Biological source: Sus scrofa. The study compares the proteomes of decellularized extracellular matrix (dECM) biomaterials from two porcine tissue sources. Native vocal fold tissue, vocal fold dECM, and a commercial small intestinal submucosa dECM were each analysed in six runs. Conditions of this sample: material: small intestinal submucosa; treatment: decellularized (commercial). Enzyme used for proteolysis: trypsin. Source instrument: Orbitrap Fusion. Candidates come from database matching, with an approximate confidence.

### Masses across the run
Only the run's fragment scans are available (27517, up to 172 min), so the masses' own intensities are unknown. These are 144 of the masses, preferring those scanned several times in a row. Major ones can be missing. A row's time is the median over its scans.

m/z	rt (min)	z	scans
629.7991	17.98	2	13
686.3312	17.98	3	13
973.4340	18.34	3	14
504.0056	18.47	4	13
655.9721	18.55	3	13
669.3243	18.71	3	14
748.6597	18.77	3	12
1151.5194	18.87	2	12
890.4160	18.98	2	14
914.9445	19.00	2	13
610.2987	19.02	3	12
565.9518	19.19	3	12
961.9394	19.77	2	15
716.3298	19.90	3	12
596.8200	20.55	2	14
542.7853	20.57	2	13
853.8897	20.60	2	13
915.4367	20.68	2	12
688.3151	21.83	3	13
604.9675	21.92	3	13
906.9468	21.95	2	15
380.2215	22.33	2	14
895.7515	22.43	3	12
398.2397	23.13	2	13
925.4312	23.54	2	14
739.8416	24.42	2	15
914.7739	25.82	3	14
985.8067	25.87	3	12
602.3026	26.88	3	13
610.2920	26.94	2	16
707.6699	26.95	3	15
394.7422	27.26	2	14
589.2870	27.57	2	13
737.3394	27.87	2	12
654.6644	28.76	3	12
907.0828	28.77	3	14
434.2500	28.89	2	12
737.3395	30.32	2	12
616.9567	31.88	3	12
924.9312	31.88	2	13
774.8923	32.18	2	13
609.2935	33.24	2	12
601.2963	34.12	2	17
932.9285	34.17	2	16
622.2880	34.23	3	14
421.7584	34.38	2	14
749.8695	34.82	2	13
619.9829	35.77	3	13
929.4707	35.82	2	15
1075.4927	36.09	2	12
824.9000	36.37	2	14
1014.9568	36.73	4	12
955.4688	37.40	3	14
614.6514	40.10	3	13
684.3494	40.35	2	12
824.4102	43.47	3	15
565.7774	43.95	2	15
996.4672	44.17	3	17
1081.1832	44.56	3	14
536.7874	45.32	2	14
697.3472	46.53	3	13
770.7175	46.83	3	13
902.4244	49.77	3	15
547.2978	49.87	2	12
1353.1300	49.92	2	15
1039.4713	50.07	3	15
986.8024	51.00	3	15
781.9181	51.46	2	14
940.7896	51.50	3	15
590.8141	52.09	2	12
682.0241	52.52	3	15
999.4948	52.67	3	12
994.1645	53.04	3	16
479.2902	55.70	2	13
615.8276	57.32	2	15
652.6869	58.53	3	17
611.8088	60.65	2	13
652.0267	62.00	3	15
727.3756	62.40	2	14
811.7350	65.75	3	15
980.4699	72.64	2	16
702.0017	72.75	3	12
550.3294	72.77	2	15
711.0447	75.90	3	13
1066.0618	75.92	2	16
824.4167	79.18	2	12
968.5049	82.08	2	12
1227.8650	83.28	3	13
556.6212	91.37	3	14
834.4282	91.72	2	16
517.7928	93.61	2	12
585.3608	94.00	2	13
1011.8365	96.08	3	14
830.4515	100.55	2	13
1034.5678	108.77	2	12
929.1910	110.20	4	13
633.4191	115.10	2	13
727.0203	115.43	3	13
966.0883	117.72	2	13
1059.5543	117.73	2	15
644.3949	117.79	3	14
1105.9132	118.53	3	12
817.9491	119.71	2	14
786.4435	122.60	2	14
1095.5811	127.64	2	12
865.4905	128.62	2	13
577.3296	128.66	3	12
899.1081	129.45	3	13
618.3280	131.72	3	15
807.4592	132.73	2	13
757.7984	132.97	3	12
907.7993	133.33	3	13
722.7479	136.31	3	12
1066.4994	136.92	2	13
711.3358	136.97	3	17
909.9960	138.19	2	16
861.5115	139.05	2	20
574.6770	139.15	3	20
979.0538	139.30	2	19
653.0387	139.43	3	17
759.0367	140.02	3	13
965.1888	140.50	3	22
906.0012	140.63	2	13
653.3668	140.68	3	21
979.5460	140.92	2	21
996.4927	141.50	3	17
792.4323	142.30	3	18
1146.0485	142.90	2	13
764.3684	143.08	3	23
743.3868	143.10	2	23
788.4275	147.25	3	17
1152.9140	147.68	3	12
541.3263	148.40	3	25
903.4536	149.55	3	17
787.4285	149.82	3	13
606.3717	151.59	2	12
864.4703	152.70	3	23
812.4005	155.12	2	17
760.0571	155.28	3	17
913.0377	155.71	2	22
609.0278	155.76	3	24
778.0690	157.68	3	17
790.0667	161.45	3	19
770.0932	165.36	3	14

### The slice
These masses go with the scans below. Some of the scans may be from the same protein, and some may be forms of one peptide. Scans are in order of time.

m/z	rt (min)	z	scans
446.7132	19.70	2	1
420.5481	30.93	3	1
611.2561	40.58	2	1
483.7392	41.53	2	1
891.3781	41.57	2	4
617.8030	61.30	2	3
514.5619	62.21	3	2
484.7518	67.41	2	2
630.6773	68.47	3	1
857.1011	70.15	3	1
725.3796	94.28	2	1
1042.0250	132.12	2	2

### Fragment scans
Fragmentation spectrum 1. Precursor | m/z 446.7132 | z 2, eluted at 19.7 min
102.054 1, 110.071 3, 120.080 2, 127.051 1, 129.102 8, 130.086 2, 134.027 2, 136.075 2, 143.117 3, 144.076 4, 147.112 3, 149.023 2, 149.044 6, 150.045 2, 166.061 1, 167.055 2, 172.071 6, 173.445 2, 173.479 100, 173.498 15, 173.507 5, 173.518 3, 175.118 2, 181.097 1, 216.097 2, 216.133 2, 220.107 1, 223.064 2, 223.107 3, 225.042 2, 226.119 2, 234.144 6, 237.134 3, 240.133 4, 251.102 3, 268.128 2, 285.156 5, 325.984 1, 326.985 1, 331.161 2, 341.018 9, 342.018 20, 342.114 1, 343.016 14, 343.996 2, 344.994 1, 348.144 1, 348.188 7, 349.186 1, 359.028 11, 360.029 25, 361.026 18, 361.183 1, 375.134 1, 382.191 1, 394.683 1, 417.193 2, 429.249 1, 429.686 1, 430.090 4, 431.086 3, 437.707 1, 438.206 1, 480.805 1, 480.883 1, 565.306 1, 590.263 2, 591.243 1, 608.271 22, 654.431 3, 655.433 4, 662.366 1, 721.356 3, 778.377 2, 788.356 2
What it could be:
* NGLC(+58.01)VNSK (99%)
Protein: Fibrillin-1 (FBN1, Q9TV36)
Peak labels: [(147.11, "y1"), (234.14, "y2"), (348.19, "y3"), (608.27, "y5"), (721.36, "y6"), (361.18, "y6++"), (778.38, "y7"), (172.07, "b2"), (285.16, "b3"), (129.10, "y1-H2O"), (130.09, "y1-NH3"), (216.13, "y2-H2O"), (331.16, "y3-NH3"), (429.25, "y4-H2O"), (590.26, "y5-H2O"), (591.24, "y5-NH3"), (268.13, "b3-NH3"), (144.08, "a2"), (437.71, "precursor-H2O++")]

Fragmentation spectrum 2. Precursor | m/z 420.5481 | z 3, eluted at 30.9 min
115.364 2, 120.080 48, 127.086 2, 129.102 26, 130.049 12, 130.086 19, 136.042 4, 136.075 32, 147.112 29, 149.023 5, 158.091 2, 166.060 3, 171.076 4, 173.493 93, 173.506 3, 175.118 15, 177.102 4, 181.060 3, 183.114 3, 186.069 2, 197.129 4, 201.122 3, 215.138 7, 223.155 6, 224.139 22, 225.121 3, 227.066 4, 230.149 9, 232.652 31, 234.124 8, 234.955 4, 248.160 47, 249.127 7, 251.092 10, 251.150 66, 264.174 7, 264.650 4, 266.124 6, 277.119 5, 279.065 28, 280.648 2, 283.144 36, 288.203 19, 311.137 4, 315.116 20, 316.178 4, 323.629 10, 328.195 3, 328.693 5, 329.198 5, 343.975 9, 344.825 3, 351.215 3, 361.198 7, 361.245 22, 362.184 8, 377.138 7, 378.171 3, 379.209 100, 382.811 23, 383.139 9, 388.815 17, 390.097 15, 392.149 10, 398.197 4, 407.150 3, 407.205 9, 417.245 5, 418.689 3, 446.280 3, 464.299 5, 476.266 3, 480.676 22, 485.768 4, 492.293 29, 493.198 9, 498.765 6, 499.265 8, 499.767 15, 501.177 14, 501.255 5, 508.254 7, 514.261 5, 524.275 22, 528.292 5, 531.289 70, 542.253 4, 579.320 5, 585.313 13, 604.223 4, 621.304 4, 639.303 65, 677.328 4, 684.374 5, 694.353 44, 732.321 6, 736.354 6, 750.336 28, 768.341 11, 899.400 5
What it could be:
* LHQLEDM(+31.99)LTK (90%)
Protein: Alpha-1-antitrypsin (SERPINA1, P50447)
Peak labels: [(147.11, "y1"), (248.16, "y2"), (361.25, "y3"), (524.28, "y4"), (639.30, "y5"), (768.34, "y6"), (251.15, "b2"), (379.21, "b3"), (492.29, "b4"), (736.35, "b6"), (899.40, "b7"), (129.10, "y1-H2O"), (130.09, "y1-NH3"), (230.15, "y2-H2O"), (750.34, "y6-H2O"), (361.20, "b3-H2O"), (362.18, "b3-NH3"), (223.16, "a2"), (351.22, "a3"), (464.30, "a4"), (378.17, "internal M(+31.99)LT"), (392.15, "internal DM(+31.99)L"), (493.20, "internal DM(+31.99)LT"), (508.25, "internal HQLE")]

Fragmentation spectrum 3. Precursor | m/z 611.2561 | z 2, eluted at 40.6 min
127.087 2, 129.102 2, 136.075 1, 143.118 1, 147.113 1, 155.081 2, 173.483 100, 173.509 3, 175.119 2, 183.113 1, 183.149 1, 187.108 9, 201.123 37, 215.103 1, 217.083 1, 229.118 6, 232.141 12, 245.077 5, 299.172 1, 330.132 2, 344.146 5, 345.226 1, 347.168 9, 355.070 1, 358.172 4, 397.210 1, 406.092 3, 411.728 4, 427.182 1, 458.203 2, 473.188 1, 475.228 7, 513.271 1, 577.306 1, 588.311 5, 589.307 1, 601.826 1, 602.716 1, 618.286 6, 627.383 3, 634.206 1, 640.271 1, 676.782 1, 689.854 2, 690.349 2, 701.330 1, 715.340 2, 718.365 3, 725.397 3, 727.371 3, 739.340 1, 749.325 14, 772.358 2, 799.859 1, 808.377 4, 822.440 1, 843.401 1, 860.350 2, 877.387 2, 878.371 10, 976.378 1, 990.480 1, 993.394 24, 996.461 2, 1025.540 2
What it could be:
* DIDEC(+58.01)LQN(+0.98)GR (99%)
Protein: Fibrillin-1 (FBN1, Q9TV36)
Peak labels: [(175.12, "y1"), (232.14, "y2"), (347.17, "y3"), (475.23, "y4"), (588.31, "y5"), (749.33, "y6"), (878.37, "y7"), (993.39, "y8"), (229.12, "b2"), (344.15, "b3"), (473.19, "b4"), (634.21, "b5"), (458.20, "y4-NH3"), (860.35, "y7-H2O"), (976.38, "y8-NH3"), (201.12, "a2"), (217.08, "internal DE-CO"), (245.08, "internal DE"), (406.09, "internal DEC(+58.01)")]

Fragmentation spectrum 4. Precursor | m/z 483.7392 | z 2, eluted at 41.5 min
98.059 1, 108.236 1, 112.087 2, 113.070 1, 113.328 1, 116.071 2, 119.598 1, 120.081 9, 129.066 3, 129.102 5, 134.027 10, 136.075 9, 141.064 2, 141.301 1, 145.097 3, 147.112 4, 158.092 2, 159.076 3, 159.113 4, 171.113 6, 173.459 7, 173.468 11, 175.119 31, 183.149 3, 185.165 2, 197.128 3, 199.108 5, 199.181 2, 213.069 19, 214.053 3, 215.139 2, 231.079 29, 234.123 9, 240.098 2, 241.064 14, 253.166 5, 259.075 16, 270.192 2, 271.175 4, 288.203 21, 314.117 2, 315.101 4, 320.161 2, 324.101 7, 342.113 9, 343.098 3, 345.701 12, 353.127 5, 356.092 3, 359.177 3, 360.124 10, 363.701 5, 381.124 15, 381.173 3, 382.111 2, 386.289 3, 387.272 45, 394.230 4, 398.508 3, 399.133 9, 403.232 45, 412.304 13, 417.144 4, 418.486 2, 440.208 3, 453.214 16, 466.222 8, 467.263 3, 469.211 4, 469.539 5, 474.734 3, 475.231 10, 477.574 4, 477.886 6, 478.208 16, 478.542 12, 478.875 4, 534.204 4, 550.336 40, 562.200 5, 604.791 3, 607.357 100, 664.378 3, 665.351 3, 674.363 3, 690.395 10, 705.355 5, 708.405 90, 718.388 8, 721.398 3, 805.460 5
What it could be:
* C(+58.01)PTGYVLR (99%)
Protein: Fibrillin-1 (FBN1, Q9TV36)
Peak labels: [(175.12, "y1"), (288.20, "y2"), (387.27, "y3"), (550.34, "y4"), (607.36, "y5"), (708.41, "y6"), (805.46, "y7"), (403.23, "y7++"), (259.08, "b2"), (360.12, "b3"), (417.14, "b4"), (158.09, "y1-NH3"), (270.19, "y2-H2O"), (271.18, "y2-NH3"), (690.40, "y6-H2O"), (345.70, "y6-H2O++"), (394.23, "y7-H2O++"), (241.06, "b2-H2O"), (342.11, "b3-H2O"), (399.13, "b4-H2O"), (562.20, "b5-H2O"), (134.03, "a1"), (231.08, "a2"), (474.73, "precursor-H2O++"), (475.23, "precursor-NH3++"), (141.06, "internal TG-H2O"), (159.08, "internal TG"), (171.11, "internal PT-CO"), (199.11, "internal PT"), (320.16, "internal GYV"), (112.09, "immonium R-NH3"), (136.08, "immonium Y")]

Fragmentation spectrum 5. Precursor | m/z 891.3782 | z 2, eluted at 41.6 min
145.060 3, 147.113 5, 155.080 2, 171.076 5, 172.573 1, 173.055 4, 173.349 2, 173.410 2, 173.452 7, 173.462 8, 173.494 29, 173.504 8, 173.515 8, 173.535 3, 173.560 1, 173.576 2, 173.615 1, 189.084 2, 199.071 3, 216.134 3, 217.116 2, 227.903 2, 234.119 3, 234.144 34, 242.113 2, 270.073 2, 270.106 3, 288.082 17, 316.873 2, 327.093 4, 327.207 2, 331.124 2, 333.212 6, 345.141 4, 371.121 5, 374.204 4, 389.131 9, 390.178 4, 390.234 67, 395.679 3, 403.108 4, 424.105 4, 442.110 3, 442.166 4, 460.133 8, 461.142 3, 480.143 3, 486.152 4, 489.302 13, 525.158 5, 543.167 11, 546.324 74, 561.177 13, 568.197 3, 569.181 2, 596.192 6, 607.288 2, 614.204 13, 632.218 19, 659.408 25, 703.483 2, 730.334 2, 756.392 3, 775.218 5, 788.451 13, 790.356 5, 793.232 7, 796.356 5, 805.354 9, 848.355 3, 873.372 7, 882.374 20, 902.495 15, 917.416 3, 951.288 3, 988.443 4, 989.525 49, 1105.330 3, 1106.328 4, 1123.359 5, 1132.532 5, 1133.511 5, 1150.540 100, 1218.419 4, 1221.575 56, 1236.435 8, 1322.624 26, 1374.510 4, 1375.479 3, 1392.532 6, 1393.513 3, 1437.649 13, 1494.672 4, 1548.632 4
What it could be:
* GDN(+0.98)GDTAC(+58.01)SNEIGVGVSK (99%)
Protein: Fibrillin-1 (FBN1, Q9TV36)
Peak labels: [(147.11, "y1"), (234.14, "y2"), (333.21, "y3"), (390.23, "y4"), (489.30, "y5"), (546.32, "y6"), (659.41, "y7"), (788.45, "y8"), (902.50, "y9"), (989.53, "y10"), (1150.54, "y11"), (1221.58, "y12"), (1322.62, "y13"), (1437.65, "y14"), (1494.67, "y15"), (805.35, "y16++"), (173.06, "b2"), (288.08, "b3"), (460.13, "b5"), (561.18, "b6"), (632.22, "b7"), (793.23, "b8"), (1236.44, "b12"), (1392.53, "b14"), (216.13, "y2-H2O"), (217.12, "y2-NH3"), (1132.53, "y11-H2O"), (1133.51, "y11-NH3"), (796.36, "y16-H2O++"), (270.07, "b3-H2O"), (327.09, "b4-H2O"), (543.17, "b6-H2O"), (614.20, "b7-H2O"), (775.22, "b8-H2O"), (1105.33, "b11-H2O"), (1106.33, "b11-NH3"), (1218.42, "b12-H2O"), (1374.51, "b14-H2O"), (145.06, "a2"), (882.37, "precursor-H2O++"), (331.12, "internal SNE"), (345.14, "internal GDTA"), (389.13, "internal N(+0.98)GDT"), (403.11, "internal DN(+0.98)GD")]

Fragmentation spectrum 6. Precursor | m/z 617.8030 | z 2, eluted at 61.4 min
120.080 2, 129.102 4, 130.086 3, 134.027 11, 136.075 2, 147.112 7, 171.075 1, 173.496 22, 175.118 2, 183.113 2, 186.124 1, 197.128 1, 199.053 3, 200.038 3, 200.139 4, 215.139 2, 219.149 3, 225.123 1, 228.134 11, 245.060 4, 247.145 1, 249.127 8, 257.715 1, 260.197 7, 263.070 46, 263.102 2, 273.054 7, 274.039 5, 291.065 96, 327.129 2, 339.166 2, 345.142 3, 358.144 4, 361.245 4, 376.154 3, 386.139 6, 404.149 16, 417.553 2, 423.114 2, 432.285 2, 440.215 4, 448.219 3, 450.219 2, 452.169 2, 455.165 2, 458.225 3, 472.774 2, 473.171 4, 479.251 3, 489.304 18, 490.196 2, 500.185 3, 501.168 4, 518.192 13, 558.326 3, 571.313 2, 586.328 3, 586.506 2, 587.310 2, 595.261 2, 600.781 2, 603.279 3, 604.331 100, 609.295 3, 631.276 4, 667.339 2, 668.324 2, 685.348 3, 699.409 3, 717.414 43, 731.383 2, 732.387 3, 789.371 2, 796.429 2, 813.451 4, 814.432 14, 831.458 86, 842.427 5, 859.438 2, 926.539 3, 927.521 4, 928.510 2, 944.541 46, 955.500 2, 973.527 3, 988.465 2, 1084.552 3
What it could be:
* C(+58.01)EININ(+0.98)GATLK (99%)
Protein: Fibrillin-1 (FBN1, Q9TV36)
Peak labels: [(147.11, "y1"), (260.20, "y2"), (361.25, "y3"), (432.29, "y4"), (489.30, "y5"), (604.33, "y6"), (717.41, "y7"), (831.46, "y8"), (944.54, "y9"), (472.77, "y9++"), (291.07, "b2"), (404.15, "b3"), (518.19, "b4"), (631.28, "b5"), (129.10, "y1-H2O"), (130.09, "y1-NH3"), (587.31, "y6-NH3"), (699.41, "y7-H2O"), (813.45, "y8-H2O"), (814.43, "y8-NH3"), (926.54, "y9-H2O"), (927.52, "y9-NH3"), (273.05, "b2-H2O"), (386.14, "b3-H2O"), (500.19, "b4-H2O"), (501.17, "b4-NH3"), (134.03, "a1"), (263.07, "a2"), (376.15, "a3"), (490.20, "a4"), (603.28, "a5"), (609.30, "precursor-NH3++"), (197.13, "internal TL-H2O"), (200.14, "internal IN-CO"), (215.14, "internal TL"), (228.13, "internal IN"), (345.14, "internal N(+0.98)GAT")]

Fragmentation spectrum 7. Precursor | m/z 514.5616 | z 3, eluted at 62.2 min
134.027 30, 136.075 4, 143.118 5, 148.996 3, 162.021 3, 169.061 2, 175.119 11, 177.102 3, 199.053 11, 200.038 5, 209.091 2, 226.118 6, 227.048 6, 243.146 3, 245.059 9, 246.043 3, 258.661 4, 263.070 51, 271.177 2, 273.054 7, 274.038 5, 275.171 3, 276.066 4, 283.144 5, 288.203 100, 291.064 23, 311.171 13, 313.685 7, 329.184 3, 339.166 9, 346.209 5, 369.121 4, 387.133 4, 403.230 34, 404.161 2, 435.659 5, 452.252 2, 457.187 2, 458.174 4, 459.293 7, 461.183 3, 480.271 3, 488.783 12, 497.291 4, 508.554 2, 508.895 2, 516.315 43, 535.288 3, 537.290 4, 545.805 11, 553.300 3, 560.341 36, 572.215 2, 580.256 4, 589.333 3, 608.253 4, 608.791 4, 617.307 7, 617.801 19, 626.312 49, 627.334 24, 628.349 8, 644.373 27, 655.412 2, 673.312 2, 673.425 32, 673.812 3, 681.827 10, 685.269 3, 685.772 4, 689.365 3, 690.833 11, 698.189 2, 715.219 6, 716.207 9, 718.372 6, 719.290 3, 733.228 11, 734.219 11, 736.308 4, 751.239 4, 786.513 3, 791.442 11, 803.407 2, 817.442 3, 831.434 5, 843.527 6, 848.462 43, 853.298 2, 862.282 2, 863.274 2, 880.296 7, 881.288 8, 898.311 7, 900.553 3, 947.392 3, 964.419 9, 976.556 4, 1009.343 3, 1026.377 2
What it could be:
* C(+58.01)EC(+58.01)NKGFQLDLR (99%)
Protein: Fibrillin-1 (FBN1, Q9TV36)
Peak labels: [(175.12, "y1"), (288.20, "y2"), (403.23, "y3"), (516.32, "y4"), (258.66, "y4++"), (644.37, "y5"), (791.44, "y6"), (848.46, "y7"), (976.56, "y8"), (488.78, "y8++"), (545.81, "y9++"), (626.31, "y10++"), (690.83, "y11++"), (291.06, "b2"), (751.24, "b6"), (898.31, "b7"), (271.18, "y2-NH3"), (313.69, "y5-H2O++"), (831.43, "y7-NH3"), (480.27, "y8-NH3++"), (537.29, "y9-NH3++"), (617.31, "y10-H2O++"), (617.80, "y10-NH3++"), (681.83, "y11-H2O++"), (273.05, "b2-H2O"), (733.23, "b6-H2O"), (734.22, "b6-NH3"), (880.30, "b7-H2O"), (881.29, "b7-NH3"), (1009.34, "b8-NH3"), (134.03, "a1"), (263.07, "a2"), (508.55, "precursor-H2O+++"), (243.15, "internal NK"), (276.07, "internal C(+58.01)N"), (404.16, "internal C(+58.01)NK"), (461.18, "internal C(+58.01)NKG")]

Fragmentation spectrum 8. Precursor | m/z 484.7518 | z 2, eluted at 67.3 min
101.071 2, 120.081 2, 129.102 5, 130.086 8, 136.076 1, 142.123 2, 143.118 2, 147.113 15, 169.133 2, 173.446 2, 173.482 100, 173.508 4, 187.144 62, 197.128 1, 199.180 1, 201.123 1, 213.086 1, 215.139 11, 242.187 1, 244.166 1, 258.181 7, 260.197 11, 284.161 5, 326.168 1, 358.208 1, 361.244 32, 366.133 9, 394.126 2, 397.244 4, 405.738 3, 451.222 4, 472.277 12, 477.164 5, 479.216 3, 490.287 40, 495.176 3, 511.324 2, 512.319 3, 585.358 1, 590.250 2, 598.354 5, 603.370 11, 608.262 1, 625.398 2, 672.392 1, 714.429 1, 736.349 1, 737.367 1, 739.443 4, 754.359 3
What it could be:
* TIC(+47.98)IETIK (90%)
Protein: Fibrillin-1 (FBN1, Q9TV36)
Peak labels: [(147.11, "y1"), (260.20, "y2"), (361.24, "y3"), (490.29, "y4"), (603.37, "y5"), (754.36, "y6"), (215.14, "b2"), (366.13, "b3"), (479.22, "b4"), (608.26, "b5"), (129.10, "y1-H2O"), (130.09, "y1-NH3"), (242.19, "y2-H2O"), (472.28, "y4-H2O"), (585.36, "y5-H2O"), (736.35, "y6-H2O"), (197.13, "b2-H2O"), (590.25, "b5-H2O"), (187.14, "a2"), (451.22, "a4"), (394.13, "internal C(+47.98)IE"), (495.18, "internal C(+47.98)IET")]

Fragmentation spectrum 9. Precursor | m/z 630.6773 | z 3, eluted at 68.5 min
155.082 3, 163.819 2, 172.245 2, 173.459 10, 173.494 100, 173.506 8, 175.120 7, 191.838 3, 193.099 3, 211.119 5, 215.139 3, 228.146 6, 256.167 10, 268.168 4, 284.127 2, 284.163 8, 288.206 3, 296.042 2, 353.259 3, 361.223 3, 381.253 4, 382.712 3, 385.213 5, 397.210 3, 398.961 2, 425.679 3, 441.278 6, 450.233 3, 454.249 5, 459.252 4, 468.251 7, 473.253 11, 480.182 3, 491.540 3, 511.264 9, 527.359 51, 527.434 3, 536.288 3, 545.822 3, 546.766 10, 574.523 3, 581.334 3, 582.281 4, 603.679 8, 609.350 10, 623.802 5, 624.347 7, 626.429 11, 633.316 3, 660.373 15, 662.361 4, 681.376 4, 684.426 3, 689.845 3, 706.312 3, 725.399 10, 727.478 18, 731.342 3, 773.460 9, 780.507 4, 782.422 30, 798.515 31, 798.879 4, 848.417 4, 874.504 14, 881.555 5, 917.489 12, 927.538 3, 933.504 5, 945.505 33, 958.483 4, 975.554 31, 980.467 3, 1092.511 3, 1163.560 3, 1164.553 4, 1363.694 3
What it could be:
* ARPGEITGYM(+15.99)ATVPGLLK (99%)
Protein: Myeloid associated differentiation marker (MYADM, A0A8D1RZD6)
Peak labels: [(527.36, "y5"), (626.43, "y6"), (727.48, "y7"), (798.52, "y8"), (228.15, "b2"), (511.26, "b5"), (624.35, "b6"), (725.40, "b7"), (782.42, "b8"), (546.77, "b10++"), (1163.56, "b11"), (582.28, "b11++"), (780.51, "y8-H2O"), (881.56, "y9-CH4SO"), (927.54, "y9-H2O"), (211.12, "b2-NH3"), (382.71, "b8-H2O++"), (623.80, "b12-H2O++"), (609.35, "precursor-CH4SO+++"), (268.17, "internal PGL"), (284.13, "internal PGE"), (381.25, "internal PGLL"), (397.21, "internal PGEI")]

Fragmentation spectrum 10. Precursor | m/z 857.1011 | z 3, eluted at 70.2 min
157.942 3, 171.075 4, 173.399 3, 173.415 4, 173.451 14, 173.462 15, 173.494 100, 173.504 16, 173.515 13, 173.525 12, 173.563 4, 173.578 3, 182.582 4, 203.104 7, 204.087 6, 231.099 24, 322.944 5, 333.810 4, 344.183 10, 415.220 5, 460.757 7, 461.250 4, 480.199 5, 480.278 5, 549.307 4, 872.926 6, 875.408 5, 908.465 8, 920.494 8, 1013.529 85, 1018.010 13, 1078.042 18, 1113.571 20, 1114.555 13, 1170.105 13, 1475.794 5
What it could be:
* TELAEPIAVRPTSETVM(+31.99)YPAYAK (40%)
Protein: Bifunctional glutamate/proline--tRNA ligase (EPRS1, A0A8D1MZQ5), if the peptide is right
Peak labels: [(549.31, "y5"), (875.41, "y7"), (872.93, "y15++"), (908.47, "y16++"), (1013.53, "y18++"), (1078.04, "y19++"), (1113.57, "y20++"), (1170.11, "y21++"), (231.10, "b2"), (344.18, "b3"), (415.22, "b4"), (203.10, "a2")]

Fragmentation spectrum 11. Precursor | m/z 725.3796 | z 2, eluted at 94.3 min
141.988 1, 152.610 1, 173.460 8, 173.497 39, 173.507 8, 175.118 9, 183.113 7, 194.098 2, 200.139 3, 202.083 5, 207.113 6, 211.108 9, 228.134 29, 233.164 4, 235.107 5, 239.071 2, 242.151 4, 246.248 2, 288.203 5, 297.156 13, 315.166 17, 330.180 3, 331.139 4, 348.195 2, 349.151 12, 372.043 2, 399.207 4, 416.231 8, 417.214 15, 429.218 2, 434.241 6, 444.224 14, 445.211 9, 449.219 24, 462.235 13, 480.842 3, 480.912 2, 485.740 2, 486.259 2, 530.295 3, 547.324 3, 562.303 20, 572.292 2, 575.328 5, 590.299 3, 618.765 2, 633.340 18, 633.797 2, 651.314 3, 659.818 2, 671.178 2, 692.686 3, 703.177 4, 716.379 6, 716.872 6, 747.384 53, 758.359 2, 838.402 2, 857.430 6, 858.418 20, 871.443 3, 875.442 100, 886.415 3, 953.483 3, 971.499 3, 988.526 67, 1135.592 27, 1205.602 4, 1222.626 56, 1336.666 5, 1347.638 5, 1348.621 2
What it could be:
* INSFIQNAIC(+58.01)LR (99%)
Protein: C-type lectin domain-containing protein (LOC110255185, I3LEF9)
Peak labels: [(175.12, "y1"), (288.20, "y2"), (449.22, "y3"), (562.30, "y4"), (633.34, "y5"), (747.38, "y6"), (875.44, "y7"), (988.53, "y8"), (1135.59, "y9"), (1222.63, "y10"), (1336.67, "y11"), (228.13, "b2"), (315.17, "b3"), (462.24, "b4"), (858.42, "y7-NH3"), (971.50, "y8-NH3"), (1205.60, "y10-NH3"), (211.11, "b2-NH3"), (297.16, "b3-H2O"), (444.22, "b4-H2O"), (445.21, "b4-NH3"), (200.14, "a2"), (434.24, "a4"), (716.38, "precursor-H2O++"), (716.87, "precursor-NH3++"), (202.08, "internal NS"), (207.11, "internal SF-CO"), (235.11, "internal SF"), (242.15, "internal IQ"), (330.18, "internal SFI-H2O"), (331.14, "internal NSF-H2O"), (348.20, "internal SFI"), (349.15, "internal NSF")]

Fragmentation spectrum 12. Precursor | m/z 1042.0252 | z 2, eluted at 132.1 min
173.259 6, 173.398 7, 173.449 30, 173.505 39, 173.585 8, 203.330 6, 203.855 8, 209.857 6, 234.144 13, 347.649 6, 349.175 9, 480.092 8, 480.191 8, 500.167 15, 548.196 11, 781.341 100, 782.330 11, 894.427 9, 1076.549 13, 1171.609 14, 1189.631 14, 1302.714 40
What it could be:
* LDYFLLSHSLLPALC(+47.98)DSK (40%)
Protein: DNA repair nuclease/redox regulator APEX1 (APEX1, A0A8D0T457), if the peptide is right
Peak labels: [(234.14, "y2"), (349.18, "y3"), (500.17, "y4"), (781.34, "y7"), (894.43, "y8"), (1076.55, "b9"), (1189.63, "b10"), (1302.71, "b11"), (1171.61, "b10-H2O")]

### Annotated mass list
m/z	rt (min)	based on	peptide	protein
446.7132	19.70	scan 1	NGLC(+58.01)VNSK	FBN1
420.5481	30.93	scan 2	LHQLEDM(+31.99)LTK	SERPINA1
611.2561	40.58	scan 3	DIDEC(+58.01)LQN(+0.98)GR	FBN1
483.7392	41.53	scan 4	C(+58.01)PTGYVLR	FBN1
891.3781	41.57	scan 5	GDN(+0.98)GDTAC(+58.01)SNEIGVGVSK	FBN1
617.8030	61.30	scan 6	C(+58.01)EININ(+0.98)GATLK	FBN1
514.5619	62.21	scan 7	C(+58.01)EC(+58.01)NKGFQLDLR	FBN1
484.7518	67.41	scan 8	TIC(+47.98)IETIK	FBN1
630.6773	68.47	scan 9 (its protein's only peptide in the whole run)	ARPGEITGYM(+15.99)ATVPGLLK	MYADM (rests on one peptide)
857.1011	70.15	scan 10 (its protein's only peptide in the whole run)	TELAEPIAVRPTSETVM(+31.99)YPAYAK (only a guess)	EPRS1, if the peptide is right (rests on one peptide)
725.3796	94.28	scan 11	INSFIQNAIC(+58.01)LR	C-type lectin domain-containing protein (I3LEF9)
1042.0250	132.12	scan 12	LDYFLLSHSLLPALC(+47.98)DSK (only a guess)	APEX1, if the peptide is right

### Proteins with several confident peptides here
- Scans 1, 3, 4, 5, 6, 7 and 8: 7 peptides of Fibrillin-1 (FBN1, Q9TV36). These scans cover residues 474-485, 530-539, 843-850, 862-872, 923-930, 1542-1559 and 2232-2239 of its 2871 residues.